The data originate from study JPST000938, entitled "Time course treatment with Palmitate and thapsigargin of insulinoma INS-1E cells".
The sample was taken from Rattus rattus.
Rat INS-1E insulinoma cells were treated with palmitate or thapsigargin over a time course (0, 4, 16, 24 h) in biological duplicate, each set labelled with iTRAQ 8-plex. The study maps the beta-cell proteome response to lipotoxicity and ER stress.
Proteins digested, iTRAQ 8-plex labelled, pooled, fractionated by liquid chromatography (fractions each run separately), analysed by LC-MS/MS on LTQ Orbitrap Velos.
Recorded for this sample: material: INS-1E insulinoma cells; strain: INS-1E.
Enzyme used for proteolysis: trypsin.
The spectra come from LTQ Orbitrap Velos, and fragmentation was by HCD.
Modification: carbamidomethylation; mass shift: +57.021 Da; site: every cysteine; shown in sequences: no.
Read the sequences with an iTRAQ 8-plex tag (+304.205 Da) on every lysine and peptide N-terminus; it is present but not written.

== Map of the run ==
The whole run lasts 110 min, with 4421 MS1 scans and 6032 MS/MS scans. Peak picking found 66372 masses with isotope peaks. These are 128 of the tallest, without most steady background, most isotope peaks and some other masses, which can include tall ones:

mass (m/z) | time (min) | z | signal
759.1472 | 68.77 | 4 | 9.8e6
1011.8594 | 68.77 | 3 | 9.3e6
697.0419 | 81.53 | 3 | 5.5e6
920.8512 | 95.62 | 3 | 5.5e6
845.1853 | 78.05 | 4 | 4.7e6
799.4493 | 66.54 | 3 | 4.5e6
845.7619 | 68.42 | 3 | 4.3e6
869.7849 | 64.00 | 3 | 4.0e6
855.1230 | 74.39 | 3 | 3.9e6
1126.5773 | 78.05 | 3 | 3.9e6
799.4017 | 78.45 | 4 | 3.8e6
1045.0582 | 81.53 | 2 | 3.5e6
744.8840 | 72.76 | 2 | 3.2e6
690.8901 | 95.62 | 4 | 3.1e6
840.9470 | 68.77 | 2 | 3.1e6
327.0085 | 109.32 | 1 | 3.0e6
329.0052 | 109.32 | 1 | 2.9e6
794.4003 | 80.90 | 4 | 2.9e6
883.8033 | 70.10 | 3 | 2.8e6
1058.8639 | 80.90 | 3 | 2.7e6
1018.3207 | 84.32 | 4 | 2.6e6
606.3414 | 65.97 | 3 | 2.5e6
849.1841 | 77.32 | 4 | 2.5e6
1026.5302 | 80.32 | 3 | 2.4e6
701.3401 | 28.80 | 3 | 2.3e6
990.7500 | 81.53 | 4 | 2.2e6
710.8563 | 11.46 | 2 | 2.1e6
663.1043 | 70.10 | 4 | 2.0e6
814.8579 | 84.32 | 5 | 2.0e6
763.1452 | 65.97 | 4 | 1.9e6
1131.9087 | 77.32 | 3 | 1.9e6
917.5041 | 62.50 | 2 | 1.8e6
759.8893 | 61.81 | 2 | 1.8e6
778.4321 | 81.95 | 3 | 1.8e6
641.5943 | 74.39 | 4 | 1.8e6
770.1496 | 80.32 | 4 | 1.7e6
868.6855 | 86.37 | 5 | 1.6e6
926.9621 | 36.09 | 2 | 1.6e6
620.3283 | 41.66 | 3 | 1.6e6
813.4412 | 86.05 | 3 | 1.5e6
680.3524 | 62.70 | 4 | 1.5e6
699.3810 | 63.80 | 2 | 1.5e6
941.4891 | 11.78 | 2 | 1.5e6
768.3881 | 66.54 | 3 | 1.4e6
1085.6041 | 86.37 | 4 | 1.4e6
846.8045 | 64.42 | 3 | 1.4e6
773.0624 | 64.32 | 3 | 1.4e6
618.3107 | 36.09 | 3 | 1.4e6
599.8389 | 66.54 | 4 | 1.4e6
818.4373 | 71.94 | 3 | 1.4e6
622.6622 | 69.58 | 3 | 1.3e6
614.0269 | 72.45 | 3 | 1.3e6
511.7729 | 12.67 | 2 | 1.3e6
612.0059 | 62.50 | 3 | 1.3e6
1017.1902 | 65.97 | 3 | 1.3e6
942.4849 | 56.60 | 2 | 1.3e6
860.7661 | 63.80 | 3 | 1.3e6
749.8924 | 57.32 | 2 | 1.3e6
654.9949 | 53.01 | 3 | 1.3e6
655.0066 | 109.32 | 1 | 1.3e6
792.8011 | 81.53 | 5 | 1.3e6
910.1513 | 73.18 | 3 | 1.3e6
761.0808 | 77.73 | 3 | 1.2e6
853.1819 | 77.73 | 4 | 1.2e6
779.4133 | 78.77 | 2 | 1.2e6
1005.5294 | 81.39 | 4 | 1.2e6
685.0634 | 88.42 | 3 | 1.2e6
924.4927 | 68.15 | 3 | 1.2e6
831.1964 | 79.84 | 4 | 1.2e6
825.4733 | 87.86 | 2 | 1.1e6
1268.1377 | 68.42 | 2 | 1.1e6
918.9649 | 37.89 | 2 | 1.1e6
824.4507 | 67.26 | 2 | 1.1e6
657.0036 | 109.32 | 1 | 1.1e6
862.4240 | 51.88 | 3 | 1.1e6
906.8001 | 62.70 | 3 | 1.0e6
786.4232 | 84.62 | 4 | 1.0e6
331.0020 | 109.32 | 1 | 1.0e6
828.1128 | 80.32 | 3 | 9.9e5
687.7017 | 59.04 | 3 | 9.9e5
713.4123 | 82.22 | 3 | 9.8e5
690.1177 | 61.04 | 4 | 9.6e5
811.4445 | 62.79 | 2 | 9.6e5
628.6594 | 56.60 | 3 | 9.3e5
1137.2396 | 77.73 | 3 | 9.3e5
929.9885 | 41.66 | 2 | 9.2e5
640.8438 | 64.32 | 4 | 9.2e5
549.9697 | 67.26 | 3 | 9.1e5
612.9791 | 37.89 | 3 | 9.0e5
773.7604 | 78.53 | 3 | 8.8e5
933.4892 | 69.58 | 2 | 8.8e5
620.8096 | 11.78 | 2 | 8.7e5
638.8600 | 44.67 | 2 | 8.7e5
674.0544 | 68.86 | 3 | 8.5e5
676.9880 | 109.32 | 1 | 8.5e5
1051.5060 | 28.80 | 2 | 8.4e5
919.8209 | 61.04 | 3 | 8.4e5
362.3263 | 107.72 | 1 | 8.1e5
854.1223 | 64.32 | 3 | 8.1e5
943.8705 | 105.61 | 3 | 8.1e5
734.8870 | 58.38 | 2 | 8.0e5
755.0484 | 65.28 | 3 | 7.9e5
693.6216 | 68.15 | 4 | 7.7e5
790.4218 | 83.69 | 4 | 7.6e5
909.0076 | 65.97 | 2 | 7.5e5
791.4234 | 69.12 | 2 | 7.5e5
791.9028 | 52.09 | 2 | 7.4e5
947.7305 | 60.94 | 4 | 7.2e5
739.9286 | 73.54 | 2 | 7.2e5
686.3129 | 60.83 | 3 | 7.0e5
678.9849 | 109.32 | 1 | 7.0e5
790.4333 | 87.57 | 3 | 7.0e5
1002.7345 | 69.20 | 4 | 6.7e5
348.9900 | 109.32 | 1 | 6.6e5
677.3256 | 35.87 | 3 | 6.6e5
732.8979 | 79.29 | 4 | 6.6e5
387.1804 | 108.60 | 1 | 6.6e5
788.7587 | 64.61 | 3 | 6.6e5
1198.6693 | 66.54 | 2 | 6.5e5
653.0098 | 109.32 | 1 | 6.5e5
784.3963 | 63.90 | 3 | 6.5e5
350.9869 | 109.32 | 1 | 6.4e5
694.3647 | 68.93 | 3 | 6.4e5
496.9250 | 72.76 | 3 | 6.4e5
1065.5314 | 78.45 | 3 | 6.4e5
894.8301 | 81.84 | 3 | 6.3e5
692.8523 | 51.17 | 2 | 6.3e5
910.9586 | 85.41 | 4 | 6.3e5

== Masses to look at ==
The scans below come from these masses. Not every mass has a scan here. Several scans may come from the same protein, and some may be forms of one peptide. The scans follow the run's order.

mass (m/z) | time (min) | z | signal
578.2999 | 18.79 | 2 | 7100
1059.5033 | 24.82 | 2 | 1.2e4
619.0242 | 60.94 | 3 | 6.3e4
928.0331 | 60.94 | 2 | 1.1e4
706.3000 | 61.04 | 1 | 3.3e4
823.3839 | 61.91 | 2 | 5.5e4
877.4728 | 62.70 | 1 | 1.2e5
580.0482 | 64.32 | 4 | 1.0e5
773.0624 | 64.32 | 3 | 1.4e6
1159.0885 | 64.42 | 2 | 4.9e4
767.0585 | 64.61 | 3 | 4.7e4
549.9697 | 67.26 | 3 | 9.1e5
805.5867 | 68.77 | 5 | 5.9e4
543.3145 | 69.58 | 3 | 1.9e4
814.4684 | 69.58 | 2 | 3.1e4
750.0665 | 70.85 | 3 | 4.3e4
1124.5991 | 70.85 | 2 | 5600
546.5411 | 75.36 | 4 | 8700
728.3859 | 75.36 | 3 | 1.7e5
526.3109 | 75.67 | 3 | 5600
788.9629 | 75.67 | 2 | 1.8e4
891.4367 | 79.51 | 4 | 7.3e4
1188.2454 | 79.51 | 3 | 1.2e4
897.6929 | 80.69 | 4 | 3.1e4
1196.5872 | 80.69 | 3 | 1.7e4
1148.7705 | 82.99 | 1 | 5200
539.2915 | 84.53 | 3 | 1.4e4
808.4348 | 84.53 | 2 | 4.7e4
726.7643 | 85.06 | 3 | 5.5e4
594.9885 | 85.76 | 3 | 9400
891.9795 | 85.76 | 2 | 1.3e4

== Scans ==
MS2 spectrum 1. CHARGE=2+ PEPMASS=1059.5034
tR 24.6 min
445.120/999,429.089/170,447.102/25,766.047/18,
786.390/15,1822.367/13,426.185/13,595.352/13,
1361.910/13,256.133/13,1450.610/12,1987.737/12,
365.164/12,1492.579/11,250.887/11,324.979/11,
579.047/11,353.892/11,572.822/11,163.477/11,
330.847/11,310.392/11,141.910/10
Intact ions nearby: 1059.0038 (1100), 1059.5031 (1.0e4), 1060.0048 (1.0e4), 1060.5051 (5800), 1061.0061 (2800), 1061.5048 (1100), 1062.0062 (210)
Likeliest peptide: none found

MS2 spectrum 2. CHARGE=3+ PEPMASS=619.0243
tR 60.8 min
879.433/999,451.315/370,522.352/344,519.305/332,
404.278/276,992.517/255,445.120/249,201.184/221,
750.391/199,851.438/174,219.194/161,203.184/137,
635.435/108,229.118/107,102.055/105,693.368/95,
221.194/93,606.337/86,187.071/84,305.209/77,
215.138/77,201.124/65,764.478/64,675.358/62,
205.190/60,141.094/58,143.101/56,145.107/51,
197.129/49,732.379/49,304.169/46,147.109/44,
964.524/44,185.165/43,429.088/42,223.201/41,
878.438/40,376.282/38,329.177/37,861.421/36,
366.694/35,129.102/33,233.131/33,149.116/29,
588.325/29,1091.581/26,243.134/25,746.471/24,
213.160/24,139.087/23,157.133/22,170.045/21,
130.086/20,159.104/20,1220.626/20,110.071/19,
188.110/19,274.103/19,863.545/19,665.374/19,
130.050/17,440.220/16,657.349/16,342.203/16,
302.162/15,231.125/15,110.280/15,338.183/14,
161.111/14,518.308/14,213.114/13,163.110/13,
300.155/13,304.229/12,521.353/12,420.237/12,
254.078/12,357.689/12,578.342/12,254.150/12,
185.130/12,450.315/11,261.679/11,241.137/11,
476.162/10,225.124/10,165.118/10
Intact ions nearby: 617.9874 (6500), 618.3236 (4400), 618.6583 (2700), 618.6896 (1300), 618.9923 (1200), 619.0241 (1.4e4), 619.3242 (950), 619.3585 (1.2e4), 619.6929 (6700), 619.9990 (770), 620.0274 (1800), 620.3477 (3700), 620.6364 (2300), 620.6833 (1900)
Likeliest peptide: VDSSGEIVELAK (0.99)
From: MYG1 exonuclease (Myg1, Q641W2, Rattus norvegicus)
Fragment assignments:
- 879.433: b(6)
- 451.315: y(1)
- 522.352: y(2)
- 519.305: b(2)
- 404.278: b(1)
- 992.517: b(7)
- 750.391: b(5)
- 851.438: a(6)
- 635.435: y(3)
- 229.118: int VE
- 102.055: E immonium
- 693.368: b(4)
- 606.337: b(3)
- 187.071: int GE
- 305.209: intact tag
- 215.138: int EI-28
- 201.124: int VE-28
- 764.478: y(4)
- 675.358: b(4)-18
- 732.379: b(5)-18
- 964.524: a(7)
- 185.165: int IV-28
- 376.282: a(1)
- 861.421: b(6)-18
- 588.325: b(3)-18
- 1091.581: b(8)
- 243.134: int EI
- 746.471: y(4)-18
- 213.160: int IV
- 157.133: int LA-28
- 1220.626: b(9)
- 274.103: int SGE
- 863.545: y(5)
- 665.374: a(4)
- 342.203: int EIV
- 300.155: int GEI
- 578.342: a(3)
- 185.130: int LA
- 261.679: y(2)^2
- 225.124: int EI-18

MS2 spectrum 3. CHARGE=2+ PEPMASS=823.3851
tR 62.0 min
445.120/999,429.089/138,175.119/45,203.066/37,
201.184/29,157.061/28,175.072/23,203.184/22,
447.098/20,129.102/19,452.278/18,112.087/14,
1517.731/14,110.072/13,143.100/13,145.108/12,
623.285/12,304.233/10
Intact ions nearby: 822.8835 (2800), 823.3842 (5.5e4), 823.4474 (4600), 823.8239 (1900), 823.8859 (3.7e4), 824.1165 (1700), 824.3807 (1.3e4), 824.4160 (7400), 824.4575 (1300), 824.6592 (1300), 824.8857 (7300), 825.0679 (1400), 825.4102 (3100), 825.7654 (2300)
Likeliest peptide: no reliable match

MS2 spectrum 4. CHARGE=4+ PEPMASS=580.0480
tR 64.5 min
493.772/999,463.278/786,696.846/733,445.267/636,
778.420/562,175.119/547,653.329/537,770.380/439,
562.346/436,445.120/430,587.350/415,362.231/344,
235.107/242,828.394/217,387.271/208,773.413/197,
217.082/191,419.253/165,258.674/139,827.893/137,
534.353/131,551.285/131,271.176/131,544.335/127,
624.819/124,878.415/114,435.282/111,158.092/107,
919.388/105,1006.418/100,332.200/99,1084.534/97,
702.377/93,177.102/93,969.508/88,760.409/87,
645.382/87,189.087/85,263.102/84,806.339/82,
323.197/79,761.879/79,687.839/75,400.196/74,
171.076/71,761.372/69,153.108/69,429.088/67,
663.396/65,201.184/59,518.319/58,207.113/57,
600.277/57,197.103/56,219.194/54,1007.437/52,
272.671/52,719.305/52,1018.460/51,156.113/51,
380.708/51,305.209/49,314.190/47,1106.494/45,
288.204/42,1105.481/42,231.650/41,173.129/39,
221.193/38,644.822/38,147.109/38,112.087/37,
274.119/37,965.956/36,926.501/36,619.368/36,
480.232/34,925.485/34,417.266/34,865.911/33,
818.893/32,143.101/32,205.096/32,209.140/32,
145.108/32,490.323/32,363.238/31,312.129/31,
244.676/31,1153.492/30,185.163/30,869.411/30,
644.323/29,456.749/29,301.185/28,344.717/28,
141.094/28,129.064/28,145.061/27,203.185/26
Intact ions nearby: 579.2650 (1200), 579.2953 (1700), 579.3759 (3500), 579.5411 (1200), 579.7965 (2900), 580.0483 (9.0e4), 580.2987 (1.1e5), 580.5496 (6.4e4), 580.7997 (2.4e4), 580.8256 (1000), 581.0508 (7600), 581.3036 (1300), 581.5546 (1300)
Likeliest peptide: GTVTDFSGFDGRADAEVLR (0.99)
From: Annexin A5 (Anxa5, P14668, Rattus norvegicus)
Fragment assignments:
- 493.772: y(9)^2
- 463.278: b(2)
- 696.846: y(13)^2
- 445.267: b(2)-18
- 778.420: b(5)
- 175.119: y(1)
- 653.329: y(12)^2
- 770.380: y(14)^2
- 562.346: b(3)
- 587.350: y(5)
- 362.231: b(1)
- 235.107: int FS
- 828.394: y(15)^2 iso1
- 387.271: y(3)
- 773.413: y(7)
- 217.082: int TD
- 827.893: y(15)^2
- 534.353: a(3)
- 551.285: y(10)^2
- 271.176: y(2)-17
- 544.335: b(3)-18
- 624.819: y(11)^2
- 878.415: y(16)^2
- 435.282: a(2)
- 158.092: y(1)-17
- 1084.534: y(10)-17
- 702.377: y(6)
- 177.102: int GF-28
- 969.508: y(9)-17
- 760.409: b(5)-18
- 645.382: b(4)-18
- 189.087: int TD-28
- 263.102: int DF
- 761.879: y(14)-18^2 iso1
- 687.839: y(13)-18^2
- 400.196: int DGRA
- 761.372: y(14)-18^2
- 663.396: b(4)
- 207.113: int FS-28
- 305.209: intact tag
- 288.204: y(2)
- 644.822: y(12)-17^2
- 112.087: R-17 immonium
- 965.956: b(16)^2
- 926.501: b(6) iso1
- 925.485: b(6)
- 865.911: b(14)^2
- 818.893: y(15)-18^2
- 205.096: int GF
- 363.238: b(1) iso1
- 869.411: y(16)-18^2
- 644.323: y(12)-18^2
- 456.749: y(8)-17^2
- 145.061: int SG

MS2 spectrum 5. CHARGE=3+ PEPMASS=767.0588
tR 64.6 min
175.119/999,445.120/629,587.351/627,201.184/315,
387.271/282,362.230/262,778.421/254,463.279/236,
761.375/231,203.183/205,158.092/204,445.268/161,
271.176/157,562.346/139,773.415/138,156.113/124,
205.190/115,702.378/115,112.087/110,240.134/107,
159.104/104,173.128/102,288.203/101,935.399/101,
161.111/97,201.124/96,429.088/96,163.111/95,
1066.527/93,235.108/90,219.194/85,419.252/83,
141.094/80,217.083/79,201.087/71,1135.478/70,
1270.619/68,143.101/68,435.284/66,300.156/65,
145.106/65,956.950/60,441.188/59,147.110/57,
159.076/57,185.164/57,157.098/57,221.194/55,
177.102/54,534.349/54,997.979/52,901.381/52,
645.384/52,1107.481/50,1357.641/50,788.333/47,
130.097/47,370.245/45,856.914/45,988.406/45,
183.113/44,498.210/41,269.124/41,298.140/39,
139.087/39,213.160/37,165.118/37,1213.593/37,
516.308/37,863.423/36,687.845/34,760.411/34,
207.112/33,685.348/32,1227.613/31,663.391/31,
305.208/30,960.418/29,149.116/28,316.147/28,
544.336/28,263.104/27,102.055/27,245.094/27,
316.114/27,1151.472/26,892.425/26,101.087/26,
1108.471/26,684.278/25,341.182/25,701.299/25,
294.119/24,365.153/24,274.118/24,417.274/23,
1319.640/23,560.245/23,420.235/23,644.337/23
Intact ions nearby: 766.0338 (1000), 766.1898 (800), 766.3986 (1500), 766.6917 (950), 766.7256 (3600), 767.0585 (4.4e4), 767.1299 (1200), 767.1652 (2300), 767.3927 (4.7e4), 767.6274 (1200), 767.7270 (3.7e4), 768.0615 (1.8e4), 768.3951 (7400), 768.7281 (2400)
Against scan 4, the neutral mass is about 18.01 Da lighter. Recurring here: scan 4's b(4), b(5), y(1), y(2), y(3), y(5), y(6) and y(7). Shifted by that mass, divided by the ion's charge: that scan's b(14)^2 to 856.914, b(16)^2 to 956.950, y(12)^2 to 644.337, y(13)^2 to 687.845, y(14)^2 to 761.375.
Likeliest peptide: GTVTDFSGFD[-18.0106]GRADAEVLR (0.85)
From: Annexin A5 (Anxa5, P14668, Rattus norvegicus)
Fragment assignments:
- 175.119: y(1)
- 587.351: y(5)
- 387.271: y(3)
- 362.230: b(1)
- 778.421: b(5)
- 463.279: b(2)
- 761.375: y(14)^2
- 158.092: y(1)-17
- 445.268: b(2)-18
- 271.176: y(2)-17
- 562.346: b(3)
- 773.415: y(7)
- 702.378: y(6)
- 112.087: R-17 immonium
- 173.128: int TV-28
- 288.203: y(2)
- 201.124: int TV
- 1066.527: y(10)-17
- 235.108: int FS
- 217.083: int TD
- 201.087: int AE
- 1270.619: y(12)-17
- 435.284: a(2)
- 300.156: int AEV
- 956.950: b(16)^2
- 185.164: int VL-28
- 534.349: a(3)
- 997.979: b(17)-17^2
- 645.384: b(4)-18
- 1357.641: y(13)-17
- 370.245: y(3)-17
- 856.914: b(14)^2
- 183.113: int TV-18
- 298.140: int VTD-18
- 213.160: int VL
- 1213.593: y(11)-17
- 516.308: y(4)
- 687.845: y(13)^2
- 760.411: b(5)-18
- 207.112: int FS-28
- 685.348: y(6)-17
- 663.391: b(4)
- 305.208: intact tag
- 316.147: int VTD
- 544.336: b(3)-18
- 263.104: int DF
- 102.055: E immonium
- 245.094: int FD[-18.0106]
- 316.114: int DAE
- 892.425: b(15)^2
- 644.337: y(12)^2

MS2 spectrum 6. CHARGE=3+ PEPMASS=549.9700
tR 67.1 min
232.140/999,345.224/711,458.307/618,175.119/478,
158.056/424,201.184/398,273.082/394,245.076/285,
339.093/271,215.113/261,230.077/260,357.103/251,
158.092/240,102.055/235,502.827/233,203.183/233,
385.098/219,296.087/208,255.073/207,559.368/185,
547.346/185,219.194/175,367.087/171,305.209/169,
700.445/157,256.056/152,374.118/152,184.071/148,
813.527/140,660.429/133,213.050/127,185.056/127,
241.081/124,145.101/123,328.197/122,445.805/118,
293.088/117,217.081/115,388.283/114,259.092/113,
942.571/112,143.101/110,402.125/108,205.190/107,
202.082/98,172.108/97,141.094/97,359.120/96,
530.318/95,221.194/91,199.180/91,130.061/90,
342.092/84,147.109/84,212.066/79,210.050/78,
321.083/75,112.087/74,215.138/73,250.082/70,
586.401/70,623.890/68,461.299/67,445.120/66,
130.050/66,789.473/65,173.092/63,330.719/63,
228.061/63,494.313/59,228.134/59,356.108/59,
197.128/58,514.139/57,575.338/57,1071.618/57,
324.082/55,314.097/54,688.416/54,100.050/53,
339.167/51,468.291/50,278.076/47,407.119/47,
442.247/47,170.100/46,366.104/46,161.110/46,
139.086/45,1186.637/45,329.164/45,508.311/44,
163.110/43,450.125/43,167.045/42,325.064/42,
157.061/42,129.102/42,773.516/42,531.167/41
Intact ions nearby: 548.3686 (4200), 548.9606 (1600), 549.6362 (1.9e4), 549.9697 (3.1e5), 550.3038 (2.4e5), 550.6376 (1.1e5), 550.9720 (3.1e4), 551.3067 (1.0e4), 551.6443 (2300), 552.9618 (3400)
Likeliest peptide: SYSFLNSSLLGR (0.60)
From: Deoxyribonuclease-1-like 1 (Dnase1l1, Q2QDE7, Rattus norvegicus), if the peptide is right
Fragment assignments:
- 232.140: y(2)
- 345.224: y(3)
- 458.307: y(4)
- 175.119: y(1)
- 215.113: y(2)-17
- 158.092: y(1)-17
- 305.209: intact tag
- 328.197: y(3)-17
- 112.087: R-17 immonium

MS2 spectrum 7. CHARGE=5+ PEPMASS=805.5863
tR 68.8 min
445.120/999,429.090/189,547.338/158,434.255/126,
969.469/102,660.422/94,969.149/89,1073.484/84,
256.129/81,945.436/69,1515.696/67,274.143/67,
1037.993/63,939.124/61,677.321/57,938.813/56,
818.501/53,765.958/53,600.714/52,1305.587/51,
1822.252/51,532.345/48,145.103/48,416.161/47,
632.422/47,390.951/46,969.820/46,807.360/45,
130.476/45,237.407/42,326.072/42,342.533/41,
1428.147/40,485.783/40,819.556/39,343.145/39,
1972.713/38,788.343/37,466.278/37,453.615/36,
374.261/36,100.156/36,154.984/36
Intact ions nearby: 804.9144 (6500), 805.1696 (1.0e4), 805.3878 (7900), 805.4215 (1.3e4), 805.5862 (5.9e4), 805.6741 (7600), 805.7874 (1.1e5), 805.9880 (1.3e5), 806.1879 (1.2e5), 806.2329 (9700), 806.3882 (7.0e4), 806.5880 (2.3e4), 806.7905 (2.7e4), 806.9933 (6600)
Likeliest peptide: no confident match

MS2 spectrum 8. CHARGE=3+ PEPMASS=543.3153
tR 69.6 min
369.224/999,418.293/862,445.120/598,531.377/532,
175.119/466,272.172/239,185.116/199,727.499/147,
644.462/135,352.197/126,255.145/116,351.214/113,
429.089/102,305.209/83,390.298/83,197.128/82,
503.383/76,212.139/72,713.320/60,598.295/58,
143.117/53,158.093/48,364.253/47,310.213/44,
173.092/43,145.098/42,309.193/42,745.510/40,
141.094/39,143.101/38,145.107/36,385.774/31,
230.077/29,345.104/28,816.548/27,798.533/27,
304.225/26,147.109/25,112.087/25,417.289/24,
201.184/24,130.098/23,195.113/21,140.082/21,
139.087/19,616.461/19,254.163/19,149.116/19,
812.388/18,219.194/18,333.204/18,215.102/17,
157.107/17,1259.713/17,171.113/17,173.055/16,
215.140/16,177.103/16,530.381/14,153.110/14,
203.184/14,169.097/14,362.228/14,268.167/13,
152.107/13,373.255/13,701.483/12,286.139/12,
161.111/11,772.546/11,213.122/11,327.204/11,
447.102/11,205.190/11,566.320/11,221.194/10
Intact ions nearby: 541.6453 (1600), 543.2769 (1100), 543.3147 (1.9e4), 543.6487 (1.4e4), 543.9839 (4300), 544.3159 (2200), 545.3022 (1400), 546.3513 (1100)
Likeliest peptide: LILTAVDGGDPPR (0.99)
From: RCG49295, isoform CRA_h (Pcdhgb2, A6J391, Rattus norvegicus)
Fragment assignments:
- 369.224: y(3)
- 418.293: b(1)
- 531.377: b(2)
- 175.119: y(1)
- 272.172: y(2)
- 185.116: y(3)^2
- 727.499: b(4)-18
- 644.462: b(3)
- 352.197: y(3)-17
- 255.145: y(2)-17
- 351.214: y(3)-18
- 305.209: intact tag
- 390.298: a(1)
- 197.128: int LT-18
- 503.383: a(2)
- 713.320: y(7)
- 598.295: y(6)
- 143.117: int AV-28
- 158.093: y(1)-17
- 173.092: int TA
- 145.098: int TA-28
- 745.510: b(4)
- 230.077: int DGG
- 345.104: int DGGD
- 816.548: b(5)
- 798.533: b(5)-18
- 112.087: R-17 immonium
- 195.113: int PP
- 254.163: y(2)-18
- 812.388: y(8)
- 215.102: int VD
- 157.107: y(1)-18
- 1259.713: b(10)
- 171.113: int AV
- 173.055: int DG
- 215.140: int LT
- 286.139: int AVD

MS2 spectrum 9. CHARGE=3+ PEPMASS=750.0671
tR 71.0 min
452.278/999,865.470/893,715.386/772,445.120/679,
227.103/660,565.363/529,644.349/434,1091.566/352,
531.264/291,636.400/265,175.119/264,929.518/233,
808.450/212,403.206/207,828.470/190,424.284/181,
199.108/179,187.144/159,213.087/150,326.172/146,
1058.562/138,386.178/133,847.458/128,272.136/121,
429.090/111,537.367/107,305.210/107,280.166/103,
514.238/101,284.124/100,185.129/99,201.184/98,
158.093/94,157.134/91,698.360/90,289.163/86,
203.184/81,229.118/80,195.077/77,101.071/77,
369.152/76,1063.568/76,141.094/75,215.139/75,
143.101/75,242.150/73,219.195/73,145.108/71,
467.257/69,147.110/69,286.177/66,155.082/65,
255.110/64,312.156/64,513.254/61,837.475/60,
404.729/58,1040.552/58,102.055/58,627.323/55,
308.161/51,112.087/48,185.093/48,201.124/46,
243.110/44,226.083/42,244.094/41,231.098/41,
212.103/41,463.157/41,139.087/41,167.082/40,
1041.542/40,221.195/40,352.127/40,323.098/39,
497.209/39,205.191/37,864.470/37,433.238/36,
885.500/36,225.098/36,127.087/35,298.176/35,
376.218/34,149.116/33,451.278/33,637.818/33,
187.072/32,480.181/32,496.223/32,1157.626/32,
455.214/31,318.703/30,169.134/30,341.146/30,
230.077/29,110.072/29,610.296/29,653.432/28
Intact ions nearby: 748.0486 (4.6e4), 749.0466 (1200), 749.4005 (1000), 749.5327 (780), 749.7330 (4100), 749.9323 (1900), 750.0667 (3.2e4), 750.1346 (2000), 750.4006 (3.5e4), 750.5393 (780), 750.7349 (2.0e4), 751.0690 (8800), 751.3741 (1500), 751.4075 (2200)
Likeliest peptide: FIADGGPEVETIALQNNR (0.99)
From: SURP and G-patch domain-containing protein 1 (Sugp1, Q68FU8, Rattus norvegicus)
Fragment assignments:
- 452.278: b(1)
- 865.470: b(6)
- 715.386: y(6)
- 227.103: int PE
- 565.363: b(2)
- 644.349: y(5)
- 1091.566: b(8)
- 531.264: y(4)
- 636.400: b(3)
- 175.119: y(1)
- 929.518: y(8)
- 808.450: b(5)
- 403.206: y(3)
- 828.470: y(7)
- 424.284: a(1)
- 199.108: int PE-28
- 187.144: int TI-28
- 213.087: int ET-18
- 326.172: int PEV
- 1058.562: y(9)
- 386.178: y(3)-17
- 847.458: b(6)-18
- 272.136: y(2)-17
- 537.367: a(2)
- 305.210: intact tag
- 514.238: y(4)-17
- 284.124: int GPE
- 185.129: int IA
- 158.093: y(1)-17
- 157.134: int IA-28
- 698.360: y(6)-17
- 289.163: y(2)
- 229.118: int EV
- 101.071: Q immonium
- 1063.568: a(8)
- 215.139: int TI
- 242.150: int LQ
- 286.177: int TIA
- 155.082: int GP
- 513.254: y(4)-18
- 837.475: a(6)
- 1040.552: y(9)-18
- 102.055: E immonium
- 627.323: y(5)-17
- 308.161: int PEV-18
- 112.087: R-17 immonium
- 201.124: int EV-28
- 243.110: int QN
- 244.094: int ADG
- 231.098: int ET
- 212.103: int GGP
- 1041.542: y(9)-17
- 127.087: int GP-28
- 187.072: int AD
- 1157.626: y(10)
- 455.214: int PEVE
- 341.146: int GGPE
- 230.077: int DGG

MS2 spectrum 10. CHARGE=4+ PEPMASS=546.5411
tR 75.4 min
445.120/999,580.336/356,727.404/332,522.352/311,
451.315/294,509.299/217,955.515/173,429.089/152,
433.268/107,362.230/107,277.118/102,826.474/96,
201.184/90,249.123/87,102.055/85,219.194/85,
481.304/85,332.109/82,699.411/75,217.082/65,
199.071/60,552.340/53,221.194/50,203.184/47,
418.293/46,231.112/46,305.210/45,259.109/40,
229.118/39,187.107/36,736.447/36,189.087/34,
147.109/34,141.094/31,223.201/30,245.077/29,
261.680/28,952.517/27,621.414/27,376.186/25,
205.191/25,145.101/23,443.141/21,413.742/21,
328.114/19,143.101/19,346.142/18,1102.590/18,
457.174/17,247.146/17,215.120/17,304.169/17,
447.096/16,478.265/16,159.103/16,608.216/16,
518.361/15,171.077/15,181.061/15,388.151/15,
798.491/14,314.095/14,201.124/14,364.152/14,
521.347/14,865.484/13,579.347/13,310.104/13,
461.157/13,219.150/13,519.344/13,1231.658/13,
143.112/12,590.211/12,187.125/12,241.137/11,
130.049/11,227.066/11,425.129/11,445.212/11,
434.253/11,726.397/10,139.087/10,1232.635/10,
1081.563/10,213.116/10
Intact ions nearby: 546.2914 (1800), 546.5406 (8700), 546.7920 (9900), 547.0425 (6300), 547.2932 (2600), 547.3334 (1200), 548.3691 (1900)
Likeliest peptide: GFAFVEFESEDVAK (0.99)
From: MKI67 FHA domain-interacting nucleolar phosphoprotein (Nifk, Q5RJM0, Rattus norvegicus)
Fragment assignments:
- 580.336: b(3)
- 727.404: b(4)
- 522.352: y(2)
- 451.315: y(1)
- 509.299: b(2)
- 955.515: b(6)
- 362.230: b(1)
- 277.118: int EF
- 826.474: b(5)
- 249.123: int EF-28
- 102.055: E immonium
- 481.304: a(2)
- 332.109: int SED
- 699.411: a(4)
- 217.082: int ES
- 199.071: int ES-18
- 552.340: a(3)
- 305.210: intact tag
- 259.109: int EF-18
- 229.118: int VE
- 736.447: y(4)
- 189.087: int ES-28
- 245.077: int ED
- 261.680: y(2)^2
- 952.517: y(6)
- 621.414: y(3)
- 376.186: int FVE
- 346.142: int FES-18
- 1102.590: b(7)
- 247.146: int FV
- 314.095: int SED-18
- 201.124: int VE-28
- 364.152: int FES
- 865.484: y(5)
- 461.157: int ESED
- 219.150: int FV-28
- 227.066: int ED-18
- 1081.563: y(7)

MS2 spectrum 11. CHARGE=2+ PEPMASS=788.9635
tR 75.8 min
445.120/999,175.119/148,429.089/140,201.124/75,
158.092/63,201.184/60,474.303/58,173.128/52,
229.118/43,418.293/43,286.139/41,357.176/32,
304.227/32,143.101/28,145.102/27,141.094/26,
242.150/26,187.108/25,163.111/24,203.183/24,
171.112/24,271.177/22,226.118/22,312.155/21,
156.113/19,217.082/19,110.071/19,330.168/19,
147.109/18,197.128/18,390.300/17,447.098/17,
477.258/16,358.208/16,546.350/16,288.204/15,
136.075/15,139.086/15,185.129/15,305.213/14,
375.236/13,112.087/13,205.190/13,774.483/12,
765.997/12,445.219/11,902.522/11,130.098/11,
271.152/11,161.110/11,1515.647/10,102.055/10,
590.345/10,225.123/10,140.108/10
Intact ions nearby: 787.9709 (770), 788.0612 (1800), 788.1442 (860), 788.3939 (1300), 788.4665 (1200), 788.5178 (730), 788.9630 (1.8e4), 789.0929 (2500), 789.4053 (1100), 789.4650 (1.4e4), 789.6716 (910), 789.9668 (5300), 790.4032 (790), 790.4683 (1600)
Likeliest peptide: LAGLDITDVSLR (0.99)
From: [histone H3]-dimethyl-L-lysine(36) demethylase (Kdm2b, A0ABK0LIT9, Rattus norvegicus)
Fragment assignments:
- 175.119: y(1)
- 158.092: y(1)-17
- 474.303: y(4)
- 418.293: b(1)
- 271.177: y(2)-17
- 390.300: a(1)
- 358.208: y(3)-17
- 546.350: b(3)
- 288.204: y(2)
- 305.213: intact tag
- 375.236: y(3)
- 112.087: R-17 immonium
- 774.483: b(5)

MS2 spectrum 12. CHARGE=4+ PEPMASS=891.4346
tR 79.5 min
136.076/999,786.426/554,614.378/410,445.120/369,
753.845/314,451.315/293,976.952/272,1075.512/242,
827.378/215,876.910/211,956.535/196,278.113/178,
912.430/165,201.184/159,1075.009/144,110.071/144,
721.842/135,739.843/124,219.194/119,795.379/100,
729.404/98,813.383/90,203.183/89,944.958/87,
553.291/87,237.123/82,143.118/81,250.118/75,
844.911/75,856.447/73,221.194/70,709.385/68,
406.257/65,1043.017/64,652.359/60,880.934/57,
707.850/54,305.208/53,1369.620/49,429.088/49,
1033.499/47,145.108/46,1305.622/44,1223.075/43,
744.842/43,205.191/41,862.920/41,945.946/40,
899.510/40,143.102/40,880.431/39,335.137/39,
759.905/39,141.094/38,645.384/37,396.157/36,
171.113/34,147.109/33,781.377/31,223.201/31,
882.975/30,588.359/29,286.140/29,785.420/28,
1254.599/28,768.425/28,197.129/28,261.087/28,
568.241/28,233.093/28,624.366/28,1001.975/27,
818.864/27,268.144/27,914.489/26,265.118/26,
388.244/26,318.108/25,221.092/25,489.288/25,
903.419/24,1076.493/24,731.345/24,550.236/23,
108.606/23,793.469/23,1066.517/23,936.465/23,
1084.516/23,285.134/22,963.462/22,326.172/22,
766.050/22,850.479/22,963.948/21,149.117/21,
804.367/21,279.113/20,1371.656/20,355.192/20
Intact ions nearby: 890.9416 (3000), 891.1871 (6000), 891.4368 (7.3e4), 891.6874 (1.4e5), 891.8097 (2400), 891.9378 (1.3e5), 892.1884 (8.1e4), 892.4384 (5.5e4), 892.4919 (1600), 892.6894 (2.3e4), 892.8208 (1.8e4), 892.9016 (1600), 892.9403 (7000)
Likeliest peptide: TM[+15.9949]VGFGPEDDHFVAELTYNYGIGDYK (0.99)
From: Glyoxalase domain-containing protein 4 (Glod4, Q5I0D1, Rattus norvegicus)
Fragment assignments:
- 136.076: Y immonium
- 786.426: y(4)
- 614.378: y(2)
- 753.845: b(11)^2
- 451.315: y(1)
- 976.952: b(15)^2
- 1075.512: b(17)-18^2 iso1
- 827.378: b(12)^2
- 876.910: b(13)^2
- 956.535: y(6)
- 278.113: int YN
- 912.430: b(14)^2
- 1075.009: b(17)-18^2
- 110.071: H immonium
- 729.404: y(3)
- 553.291: b(2)
- 237.123: int TY-28
- 143.118: int VA-28
- 250.118: int YN-28
- 856.447: b(5)
- 709.385: b(4)
- 406.257: b(1)
- 652.359: b(3)
- 305.208: intact tag
- 1369.620: b(10)
- 1033.499: b(16)^2
- 1305.622: b(10)-64
- 744.842: b(11)-18^2
- 899.510: y(5)
- 335.137: int NYG
- 645.384: b(4)-64
- 171.113: int VA
- 588.359: b(3)-64
- 286.140: int IGD
- 1254.599: b(9)
- 768.425: y(4)-18
- 624.366: a(3)
- 265.118: int TY
- 221.092: int YG
- 489.288: b(2)-64
- 903.419: b(14)-18^2
- 285.134: int HF
- 279.113: int YN iso1

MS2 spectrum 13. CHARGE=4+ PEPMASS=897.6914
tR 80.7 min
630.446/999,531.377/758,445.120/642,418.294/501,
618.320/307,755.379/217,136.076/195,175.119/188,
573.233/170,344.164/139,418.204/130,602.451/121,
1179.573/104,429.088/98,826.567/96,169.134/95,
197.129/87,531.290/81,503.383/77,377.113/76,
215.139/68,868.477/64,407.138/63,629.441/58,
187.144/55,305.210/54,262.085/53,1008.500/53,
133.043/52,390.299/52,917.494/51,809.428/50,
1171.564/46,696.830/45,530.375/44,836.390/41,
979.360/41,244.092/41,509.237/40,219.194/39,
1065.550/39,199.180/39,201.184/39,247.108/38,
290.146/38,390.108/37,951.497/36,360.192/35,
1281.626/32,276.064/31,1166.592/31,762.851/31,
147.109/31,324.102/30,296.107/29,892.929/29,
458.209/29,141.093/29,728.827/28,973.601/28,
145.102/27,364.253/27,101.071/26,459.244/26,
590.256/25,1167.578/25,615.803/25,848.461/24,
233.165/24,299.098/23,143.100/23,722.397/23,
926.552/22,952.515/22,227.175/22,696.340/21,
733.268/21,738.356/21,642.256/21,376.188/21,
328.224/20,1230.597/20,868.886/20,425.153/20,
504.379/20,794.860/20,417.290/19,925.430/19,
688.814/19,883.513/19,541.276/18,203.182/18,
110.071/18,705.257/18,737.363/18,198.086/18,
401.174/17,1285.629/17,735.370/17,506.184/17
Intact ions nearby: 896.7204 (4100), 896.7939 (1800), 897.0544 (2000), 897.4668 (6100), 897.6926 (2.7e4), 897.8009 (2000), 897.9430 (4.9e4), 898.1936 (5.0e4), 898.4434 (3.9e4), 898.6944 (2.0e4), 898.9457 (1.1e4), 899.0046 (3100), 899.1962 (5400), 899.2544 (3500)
Likeliest peptide: LLVPVM[+15.9949]NDCYTLLFDQDTNM[+15.9949]LHSIQDR (0.99)
From: Ab2-450 (Man2b2, Q7TP34, Rattus norvegicus)
Fragment assignments:
- 630.446: b(3)
- 531.377: b(2)
- 418.294: b(1)
- 618.320: y(5)
- 755.379: y(6)
- 136.076: Y immonium
- 175.119: y(1)
- 573.233: int PVM[+15.9949]ND
- 344.164: int PVM[+15.9949]
- 418.204: y(3)
- 602.451: a(3)
- 826.567: b(5)
- 169.134: int VP-28
- 197.129: int VP
- 531.290: y(4)
- 503.383: a(2)
- 377.113: int M[+15.9949]ND
- 215.139: int TL
- 868.477: y(7)
- 407.138: int CYT-18
- 187.144: int TL-28
- 305.210: intact tag
- 262.085: int M[+15.9949]N
- 133.043: C(cam) immonium
- 390.299: a(1)
- 244.092: int DQ
- 1065.550: y(9)-64
- 199.180: int LL-28
- 247.108: int VM[+15.9949]
- 290.146: y(2)
- 390.108: int NDC
- 951.497: y(8)-64
- 1281.626: y(11)-64
- 276.064: int DC
- 1166.592: y(10)-64
- 762.851: y(13)-64^2
- 324.102: int CY
- 296.107: int CY-28
- 458.209: int PVM[+15.9949]N
- 728.827: y(12)-17^2
- 973.601: b(6)
- 101.071: Q immonium
- 1167.578: y(10)-64 iso1
- 615.803: y(10)^2
- 952.515: y(8)-64 iso1
- 227.175: int LL
- 733.268: int PVM[+15.9949]NDC
- 738.356: y(6)-17
- 376.188: int LFD
- 328.224: int TLL
- 1230.597: y(10)
- 425.153: int CYT
- 504.379: a(2) iso1
- 794.860: y(13)^2
- 110.071: H immonium
- 737.363: y(12)^2
- 401.174: y(3)-17
- 506.184: int FDQD

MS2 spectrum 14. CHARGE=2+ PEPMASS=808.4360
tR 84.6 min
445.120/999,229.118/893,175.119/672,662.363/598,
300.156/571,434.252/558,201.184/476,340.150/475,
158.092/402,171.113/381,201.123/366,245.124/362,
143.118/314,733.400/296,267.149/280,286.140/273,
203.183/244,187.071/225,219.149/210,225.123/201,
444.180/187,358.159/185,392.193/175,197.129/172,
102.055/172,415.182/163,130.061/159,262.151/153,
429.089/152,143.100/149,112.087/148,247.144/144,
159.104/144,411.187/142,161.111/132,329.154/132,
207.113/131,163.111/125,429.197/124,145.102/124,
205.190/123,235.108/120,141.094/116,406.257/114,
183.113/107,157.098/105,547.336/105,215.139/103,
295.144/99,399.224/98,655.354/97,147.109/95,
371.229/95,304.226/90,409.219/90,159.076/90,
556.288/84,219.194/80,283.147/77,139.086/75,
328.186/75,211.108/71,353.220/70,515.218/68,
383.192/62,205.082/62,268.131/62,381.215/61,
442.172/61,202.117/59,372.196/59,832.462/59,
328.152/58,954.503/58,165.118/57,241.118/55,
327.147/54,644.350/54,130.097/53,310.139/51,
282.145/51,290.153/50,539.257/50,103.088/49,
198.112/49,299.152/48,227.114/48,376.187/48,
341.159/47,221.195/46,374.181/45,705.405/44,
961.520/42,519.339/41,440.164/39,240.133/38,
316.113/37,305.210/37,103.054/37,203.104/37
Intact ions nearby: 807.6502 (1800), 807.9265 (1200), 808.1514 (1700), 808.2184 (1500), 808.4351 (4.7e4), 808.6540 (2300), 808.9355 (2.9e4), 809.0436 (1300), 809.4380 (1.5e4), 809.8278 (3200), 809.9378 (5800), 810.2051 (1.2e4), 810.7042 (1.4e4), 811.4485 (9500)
Likeliest peptide: ELDAVEVFFSR (0.99)
From: Alpha/beta hydrolase domain-containing protein 17C (Abhd17c, B5DFK7, Rattus norvegicus)
Fragment assignments:
- 175.119: y(1)
- 662.363: b(3)
- 300.156: int LDA
- 434.252: b(1)
- 158.092: y(1)-17
- 245.124: y(2)-17
- 733.400: b(4)
- 286.140: int DAV
- 392.193: y(3)-17
- 102.055: E immonium
- 415.182: int DAVE
- 262.151: y(2)
- 112.087: R-17 immonium
- 406.257: a(1)
- 547.336: b(2)
- 399.224: int LDAV
- 655.354: y(5)
- 409.219: y(3)
- 556.288: y(4)
- 328.186: y(5)^2
- 832.462: b(5)
- 954.503: y(8)
- 644.350: b(3)-18
- 539.257: y(4)-17
- 376.187: int EVF
- 705.405: a(4)
- 961.520: b(6)
- 519.339: a(2)
- 305.210: intact tag

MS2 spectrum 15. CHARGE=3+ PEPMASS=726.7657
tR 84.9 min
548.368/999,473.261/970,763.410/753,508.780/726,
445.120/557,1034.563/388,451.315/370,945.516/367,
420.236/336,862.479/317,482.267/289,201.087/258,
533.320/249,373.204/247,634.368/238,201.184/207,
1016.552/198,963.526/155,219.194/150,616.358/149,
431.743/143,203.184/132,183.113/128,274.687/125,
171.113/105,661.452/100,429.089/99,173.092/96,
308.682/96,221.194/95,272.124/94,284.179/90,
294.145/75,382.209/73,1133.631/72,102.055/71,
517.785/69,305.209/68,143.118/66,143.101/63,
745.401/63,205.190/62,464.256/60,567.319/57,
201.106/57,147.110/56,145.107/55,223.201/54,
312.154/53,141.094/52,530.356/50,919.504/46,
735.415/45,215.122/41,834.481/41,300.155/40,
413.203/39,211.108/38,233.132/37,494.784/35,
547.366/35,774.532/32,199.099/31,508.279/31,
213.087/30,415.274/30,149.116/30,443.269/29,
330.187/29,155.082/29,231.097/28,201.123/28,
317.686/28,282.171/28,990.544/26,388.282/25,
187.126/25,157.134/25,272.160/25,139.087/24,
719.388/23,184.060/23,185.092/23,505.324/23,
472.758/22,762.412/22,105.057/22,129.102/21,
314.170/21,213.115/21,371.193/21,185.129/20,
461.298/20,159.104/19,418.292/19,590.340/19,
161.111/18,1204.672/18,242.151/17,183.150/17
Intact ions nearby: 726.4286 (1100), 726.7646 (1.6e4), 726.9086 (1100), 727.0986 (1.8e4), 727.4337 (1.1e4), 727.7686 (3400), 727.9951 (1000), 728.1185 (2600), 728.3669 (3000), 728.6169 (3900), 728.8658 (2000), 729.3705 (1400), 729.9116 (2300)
Likeliest peptide: DITEVTAVAEAILPK (0.99)
From: E1A-binding protein p400 (Ep400, A0A0G2JU09, Rattus norvegicus)
Fragment assignments:
- 548.368: y(2)
- 763.410: b(4)
- 1034.563: b(7)
- 451.315: y(1)
- 945.516: b(6)-18
- 420.236: b(1)
- 862.479: b(5)
- 201.087: int AE
- 533.320: b(2)
- 634.368: b(3)
- 1016.552: b(7)-18
- 963.526: b(6)
- 616.358: b(3)-18
- 183.113: int VT-18
- 274.687: y(2)^2
- 171.113: int AV
- 661.452: y(3)
- 173.092: int TA
- 272.124: int AEA
- 1133.631: b(8)
- 102.055: E immonium
- 305.209: intact tag
- 143.118: int AV-28
- 745.401: b(4)-18
- 530.356: y(2)-18
- 735.415: a(4)
- 834.481: a(5)
- 300.155: int VAE
- 774.532: y(4)
- 213.087: int TE-18
- 155.082: int TA-18
- 231.097: int TE
- 201.123: int VT
- 157.134: int AI-28
- 272.160: int VTA
- 505.324: a(2)
- 314.170: int EAI
- 371.193: int AVAE
- 185.129: int AI
- 1204.672: b(9)
- 242.151: int AVA

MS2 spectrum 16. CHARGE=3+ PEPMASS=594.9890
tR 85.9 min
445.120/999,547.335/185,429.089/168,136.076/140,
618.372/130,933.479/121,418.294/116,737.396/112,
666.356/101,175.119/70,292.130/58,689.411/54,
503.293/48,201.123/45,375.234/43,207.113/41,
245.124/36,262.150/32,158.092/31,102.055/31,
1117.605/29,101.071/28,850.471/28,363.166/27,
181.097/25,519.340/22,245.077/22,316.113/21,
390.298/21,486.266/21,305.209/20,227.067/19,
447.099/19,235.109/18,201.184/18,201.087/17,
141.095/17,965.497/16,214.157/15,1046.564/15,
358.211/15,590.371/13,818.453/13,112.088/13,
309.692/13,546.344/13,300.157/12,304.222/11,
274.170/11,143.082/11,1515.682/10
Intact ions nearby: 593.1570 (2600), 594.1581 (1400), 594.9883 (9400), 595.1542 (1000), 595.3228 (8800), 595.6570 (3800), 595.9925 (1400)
Likeliest peptide: LEAAEDIAYQLSR (0.99)
From: Prohibitin 1 (Phb1, P67779, Rattus norvegicus)
Fragment assignments:
- 547.335: b(2)
- 136.076: Y immonium
- 618.372: b(3)
- 933.479: b(6)
- 418.294: b(1)
- 737.396: y(6)
- 666.356: y(5)
- 175.119: y(1)
- 292.130: int YQ
- 689.411: b(4)
- 503.293: y(4)
- 201.123: int LS
- 375.234: y(3)
- 207.113: int AY-28
- 245.124: y(2)-17
- 262.150: y(2)
- 158.092: y(1)-17
- 102.055: E immonium
- 1117.605: b(8)
- 101.071: Q immonium
- 850.471: y(7)
- 363.166: int AYQ
- 519.340: a(2)
- 245.077: int ED
- 316.113: int AED
- 390.298: a(1)
- 486.266: y(4)-17
- 305.209: intact tag
- 227.067: int ED-18
- 235.109: int AY
- 201.087: int EA
- 965.497: y(8)
- 1046.564: b(7)
- 358.211: y(3)-17
- 590.371: a(3)
- 818.453: b(5)
- 112.088: R-17 immonium
- 300.157: int DIA
- 143.082: int AA

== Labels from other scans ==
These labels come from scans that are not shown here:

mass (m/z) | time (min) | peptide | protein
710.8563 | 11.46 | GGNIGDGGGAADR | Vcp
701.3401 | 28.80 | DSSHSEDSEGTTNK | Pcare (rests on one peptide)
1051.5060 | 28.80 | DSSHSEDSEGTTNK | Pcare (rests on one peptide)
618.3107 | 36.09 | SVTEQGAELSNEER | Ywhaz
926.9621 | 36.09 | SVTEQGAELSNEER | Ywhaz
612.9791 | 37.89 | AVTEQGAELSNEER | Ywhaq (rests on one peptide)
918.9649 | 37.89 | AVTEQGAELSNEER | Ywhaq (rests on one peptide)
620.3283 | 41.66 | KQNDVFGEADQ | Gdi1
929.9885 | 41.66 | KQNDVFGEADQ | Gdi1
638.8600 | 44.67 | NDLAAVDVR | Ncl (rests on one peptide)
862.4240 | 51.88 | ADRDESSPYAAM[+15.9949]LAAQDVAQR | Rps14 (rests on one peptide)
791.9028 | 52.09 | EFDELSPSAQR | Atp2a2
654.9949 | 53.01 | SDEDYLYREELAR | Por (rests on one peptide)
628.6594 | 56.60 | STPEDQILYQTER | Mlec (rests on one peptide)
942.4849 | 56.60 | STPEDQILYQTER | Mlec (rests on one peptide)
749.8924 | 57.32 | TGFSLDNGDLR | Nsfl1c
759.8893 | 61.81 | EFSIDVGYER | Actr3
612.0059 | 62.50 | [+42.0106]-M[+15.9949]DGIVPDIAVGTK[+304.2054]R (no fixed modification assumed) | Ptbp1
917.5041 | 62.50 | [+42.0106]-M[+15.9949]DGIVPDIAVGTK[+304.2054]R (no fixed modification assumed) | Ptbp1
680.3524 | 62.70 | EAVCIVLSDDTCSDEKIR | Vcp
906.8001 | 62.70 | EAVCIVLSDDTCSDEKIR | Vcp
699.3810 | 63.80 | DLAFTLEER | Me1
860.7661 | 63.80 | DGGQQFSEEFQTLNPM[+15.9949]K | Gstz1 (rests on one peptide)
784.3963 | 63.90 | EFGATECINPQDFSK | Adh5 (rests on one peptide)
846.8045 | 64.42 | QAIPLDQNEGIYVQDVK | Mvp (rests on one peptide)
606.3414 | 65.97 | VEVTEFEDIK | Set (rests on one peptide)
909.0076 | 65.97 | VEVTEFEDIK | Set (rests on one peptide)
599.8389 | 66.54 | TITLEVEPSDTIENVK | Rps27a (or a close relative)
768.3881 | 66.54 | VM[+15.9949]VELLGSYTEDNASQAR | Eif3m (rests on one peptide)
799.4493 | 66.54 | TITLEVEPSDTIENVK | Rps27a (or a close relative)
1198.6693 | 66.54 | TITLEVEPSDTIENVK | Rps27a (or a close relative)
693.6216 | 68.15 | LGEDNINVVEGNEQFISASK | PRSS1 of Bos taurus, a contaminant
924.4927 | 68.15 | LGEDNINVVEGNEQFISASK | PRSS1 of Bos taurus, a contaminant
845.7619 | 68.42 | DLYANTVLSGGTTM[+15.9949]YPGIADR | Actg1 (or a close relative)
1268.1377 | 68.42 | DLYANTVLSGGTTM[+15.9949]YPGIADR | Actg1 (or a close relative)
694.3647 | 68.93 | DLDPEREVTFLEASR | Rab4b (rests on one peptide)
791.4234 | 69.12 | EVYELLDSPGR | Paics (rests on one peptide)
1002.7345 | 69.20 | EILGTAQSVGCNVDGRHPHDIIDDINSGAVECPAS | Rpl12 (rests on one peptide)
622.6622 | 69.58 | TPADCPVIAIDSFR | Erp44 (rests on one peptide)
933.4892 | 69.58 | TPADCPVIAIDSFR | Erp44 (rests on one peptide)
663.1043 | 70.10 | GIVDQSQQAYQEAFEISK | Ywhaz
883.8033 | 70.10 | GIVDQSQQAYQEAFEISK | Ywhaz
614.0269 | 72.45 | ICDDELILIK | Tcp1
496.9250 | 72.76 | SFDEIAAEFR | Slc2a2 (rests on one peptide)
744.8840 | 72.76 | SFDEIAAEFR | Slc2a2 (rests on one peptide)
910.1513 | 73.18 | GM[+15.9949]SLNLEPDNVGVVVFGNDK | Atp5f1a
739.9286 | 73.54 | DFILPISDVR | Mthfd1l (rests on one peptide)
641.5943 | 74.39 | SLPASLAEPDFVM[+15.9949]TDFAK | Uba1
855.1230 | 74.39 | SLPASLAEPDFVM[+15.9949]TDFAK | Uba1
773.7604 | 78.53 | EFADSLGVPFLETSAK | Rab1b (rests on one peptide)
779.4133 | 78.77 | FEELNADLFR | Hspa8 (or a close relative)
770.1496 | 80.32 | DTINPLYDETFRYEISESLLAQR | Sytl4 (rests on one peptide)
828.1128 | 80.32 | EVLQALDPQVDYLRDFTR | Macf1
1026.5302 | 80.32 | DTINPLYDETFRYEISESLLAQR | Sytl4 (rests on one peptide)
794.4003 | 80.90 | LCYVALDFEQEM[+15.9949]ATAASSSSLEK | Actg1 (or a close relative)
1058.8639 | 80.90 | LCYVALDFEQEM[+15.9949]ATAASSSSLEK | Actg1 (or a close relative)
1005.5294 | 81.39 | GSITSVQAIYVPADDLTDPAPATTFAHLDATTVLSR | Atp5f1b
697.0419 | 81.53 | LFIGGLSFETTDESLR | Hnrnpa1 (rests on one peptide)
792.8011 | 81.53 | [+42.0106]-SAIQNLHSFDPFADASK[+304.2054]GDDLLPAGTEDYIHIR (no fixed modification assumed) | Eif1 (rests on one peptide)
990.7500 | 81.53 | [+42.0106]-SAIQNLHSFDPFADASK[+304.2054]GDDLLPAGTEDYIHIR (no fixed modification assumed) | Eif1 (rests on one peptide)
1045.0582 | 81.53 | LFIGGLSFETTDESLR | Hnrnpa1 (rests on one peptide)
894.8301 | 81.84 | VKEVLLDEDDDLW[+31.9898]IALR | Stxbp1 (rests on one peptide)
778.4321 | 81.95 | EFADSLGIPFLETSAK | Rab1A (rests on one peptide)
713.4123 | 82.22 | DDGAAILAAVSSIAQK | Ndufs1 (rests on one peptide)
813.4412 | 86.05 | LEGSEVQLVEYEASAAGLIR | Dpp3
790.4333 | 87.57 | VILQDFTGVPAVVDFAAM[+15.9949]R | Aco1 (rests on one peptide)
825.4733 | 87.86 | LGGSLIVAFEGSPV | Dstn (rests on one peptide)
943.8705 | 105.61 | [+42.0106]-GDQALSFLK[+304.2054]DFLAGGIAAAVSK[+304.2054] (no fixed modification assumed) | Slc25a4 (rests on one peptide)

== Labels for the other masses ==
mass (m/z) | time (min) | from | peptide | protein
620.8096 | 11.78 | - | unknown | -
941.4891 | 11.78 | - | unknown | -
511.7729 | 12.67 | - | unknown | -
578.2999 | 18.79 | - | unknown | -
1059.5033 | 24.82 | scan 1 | unknown | -
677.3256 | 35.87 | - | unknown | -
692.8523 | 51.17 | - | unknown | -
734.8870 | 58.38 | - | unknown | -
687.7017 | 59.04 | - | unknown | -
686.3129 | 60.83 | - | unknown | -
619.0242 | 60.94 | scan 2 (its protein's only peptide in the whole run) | VDSSGEIVELAK | Myg1 (rests on one peptide)
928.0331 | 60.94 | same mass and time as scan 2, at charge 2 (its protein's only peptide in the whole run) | VDSSGEIVELAK | Myg1 (rests on one peptide)
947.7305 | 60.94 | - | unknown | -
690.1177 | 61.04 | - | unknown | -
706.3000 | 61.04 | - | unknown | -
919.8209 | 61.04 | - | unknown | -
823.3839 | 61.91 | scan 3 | unknown | -
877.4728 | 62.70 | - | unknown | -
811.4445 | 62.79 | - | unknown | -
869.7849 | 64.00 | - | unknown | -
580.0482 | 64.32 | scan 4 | GTVTDFSGFDGRADAEVLR | Anxa5
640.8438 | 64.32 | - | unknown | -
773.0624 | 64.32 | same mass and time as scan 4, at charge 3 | GTVTDFSGFDGRADAEVLR | Anxa5
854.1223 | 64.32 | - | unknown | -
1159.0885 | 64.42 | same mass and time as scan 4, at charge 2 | GTVTDFSGFDGRADAEVLR | Anxa5
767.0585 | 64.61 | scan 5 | GTVTDFSGFD[-18.0106]GRADAEVLR | Anxa5
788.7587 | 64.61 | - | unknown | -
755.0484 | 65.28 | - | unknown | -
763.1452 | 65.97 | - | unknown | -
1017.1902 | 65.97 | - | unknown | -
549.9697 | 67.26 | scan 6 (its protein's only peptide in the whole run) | SYSFLNSSLLGR (uncertain) | Dnase1l1, if the peptide is right (rests on one peptide)
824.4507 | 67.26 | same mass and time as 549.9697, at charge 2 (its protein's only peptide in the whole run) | SYSFLNSSLLGR (uncertain) | Dnase1l1, if the peptide is right (rests on one peptide)
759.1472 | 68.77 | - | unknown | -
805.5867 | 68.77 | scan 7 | unknown | -
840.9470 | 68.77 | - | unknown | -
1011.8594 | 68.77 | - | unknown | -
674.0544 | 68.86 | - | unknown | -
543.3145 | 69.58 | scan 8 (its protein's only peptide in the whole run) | LILTAVDGGDPPR | Pcdhgb2 (rests on one peptide)
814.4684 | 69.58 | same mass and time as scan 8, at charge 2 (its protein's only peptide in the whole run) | LILTAVDGGDPPR | Pcdhgb2 (rests on one peptide)
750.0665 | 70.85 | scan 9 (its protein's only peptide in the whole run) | FIADGGPEVETIALQNNR | Sugp1 (rests on one peptide)
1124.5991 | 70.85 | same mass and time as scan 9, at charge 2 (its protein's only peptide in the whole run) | FIADGGPEVETIALQNNR | Sugp1 (rests on one peptide)
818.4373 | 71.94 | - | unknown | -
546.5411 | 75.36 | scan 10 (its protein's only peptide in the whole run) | GFAFVEFESEDVAK | Nifk (rests on one peptide)
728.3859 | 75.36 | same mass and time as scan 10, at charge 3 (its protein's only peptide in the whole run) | GFAFVEFESEDVAK | Nifk (rests on one peptide)
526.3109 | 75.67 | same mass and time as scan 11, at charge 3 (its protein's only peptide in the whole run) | LAGLDITDVSLR | Kdm2b (rests on one peptide)
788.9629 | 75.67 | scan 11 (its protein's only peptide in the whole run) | LAGLDITDVSLR | Kdm2b (rests on one peptide)
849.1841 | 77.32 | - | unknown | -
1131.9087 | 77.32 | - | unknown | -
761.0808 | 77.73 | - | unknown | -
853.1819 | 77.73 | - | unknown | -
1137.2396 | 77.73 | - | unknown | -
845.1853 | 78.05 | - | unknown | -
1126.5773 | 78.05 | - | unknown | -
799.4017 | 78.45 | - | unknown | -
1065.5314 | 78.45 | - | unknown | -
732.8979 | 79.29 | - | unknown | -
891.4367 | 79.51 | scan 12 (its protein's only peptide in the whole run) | TM[+15.9949]VGFGPEDDHFVAELTYNYGIGDYK | Glod4 (rests on one peptide)
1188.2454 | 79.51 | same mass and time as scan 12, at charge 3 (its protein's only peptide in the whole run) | TM[+15.9949]VGFGPEDDHFVAELTYNYGIGDYK | Glod4 (rests on one peptide)
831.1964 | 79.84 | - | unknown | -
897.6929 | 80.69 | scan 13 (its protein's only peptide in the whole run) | LLVPVM[+15.9949]NDCYTLLFDQDTNM[+15.9949]LHSIQDR | Man2b2 (rests on one peptide)
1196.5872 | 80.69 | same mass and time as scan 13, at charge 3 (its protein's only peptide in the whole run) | LLVPVM[+15.9949]NDCYTLLFDQDTNM[+15.9949]LHSIQDR | Man2b2 (rests on one peptide)
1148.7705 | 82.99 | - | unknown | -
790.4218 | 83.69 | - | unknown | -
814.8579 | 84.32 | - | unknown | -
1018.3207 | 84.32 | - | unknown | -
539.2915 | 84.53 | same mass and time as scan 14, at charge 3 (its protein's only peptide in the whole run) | ELDAVEVFFSR | Abhd17c (rests on one peptide)
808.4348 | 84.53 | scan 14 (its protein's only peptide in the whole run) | ELDAVEVFFSR | Abhd17c (rests on one peptide)
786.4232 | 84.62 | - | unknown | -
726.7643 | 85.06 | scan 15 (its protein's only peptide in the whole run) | DITEVTAVAEAILPK | Ep400 (rests on one peptide)
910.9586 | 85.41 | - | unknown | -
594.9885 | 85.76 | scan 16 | LEAAEDIAYQLSR | Phb1
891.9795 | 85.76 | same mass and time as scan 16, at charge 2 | LEAAEDIAYQLSR | Phb1
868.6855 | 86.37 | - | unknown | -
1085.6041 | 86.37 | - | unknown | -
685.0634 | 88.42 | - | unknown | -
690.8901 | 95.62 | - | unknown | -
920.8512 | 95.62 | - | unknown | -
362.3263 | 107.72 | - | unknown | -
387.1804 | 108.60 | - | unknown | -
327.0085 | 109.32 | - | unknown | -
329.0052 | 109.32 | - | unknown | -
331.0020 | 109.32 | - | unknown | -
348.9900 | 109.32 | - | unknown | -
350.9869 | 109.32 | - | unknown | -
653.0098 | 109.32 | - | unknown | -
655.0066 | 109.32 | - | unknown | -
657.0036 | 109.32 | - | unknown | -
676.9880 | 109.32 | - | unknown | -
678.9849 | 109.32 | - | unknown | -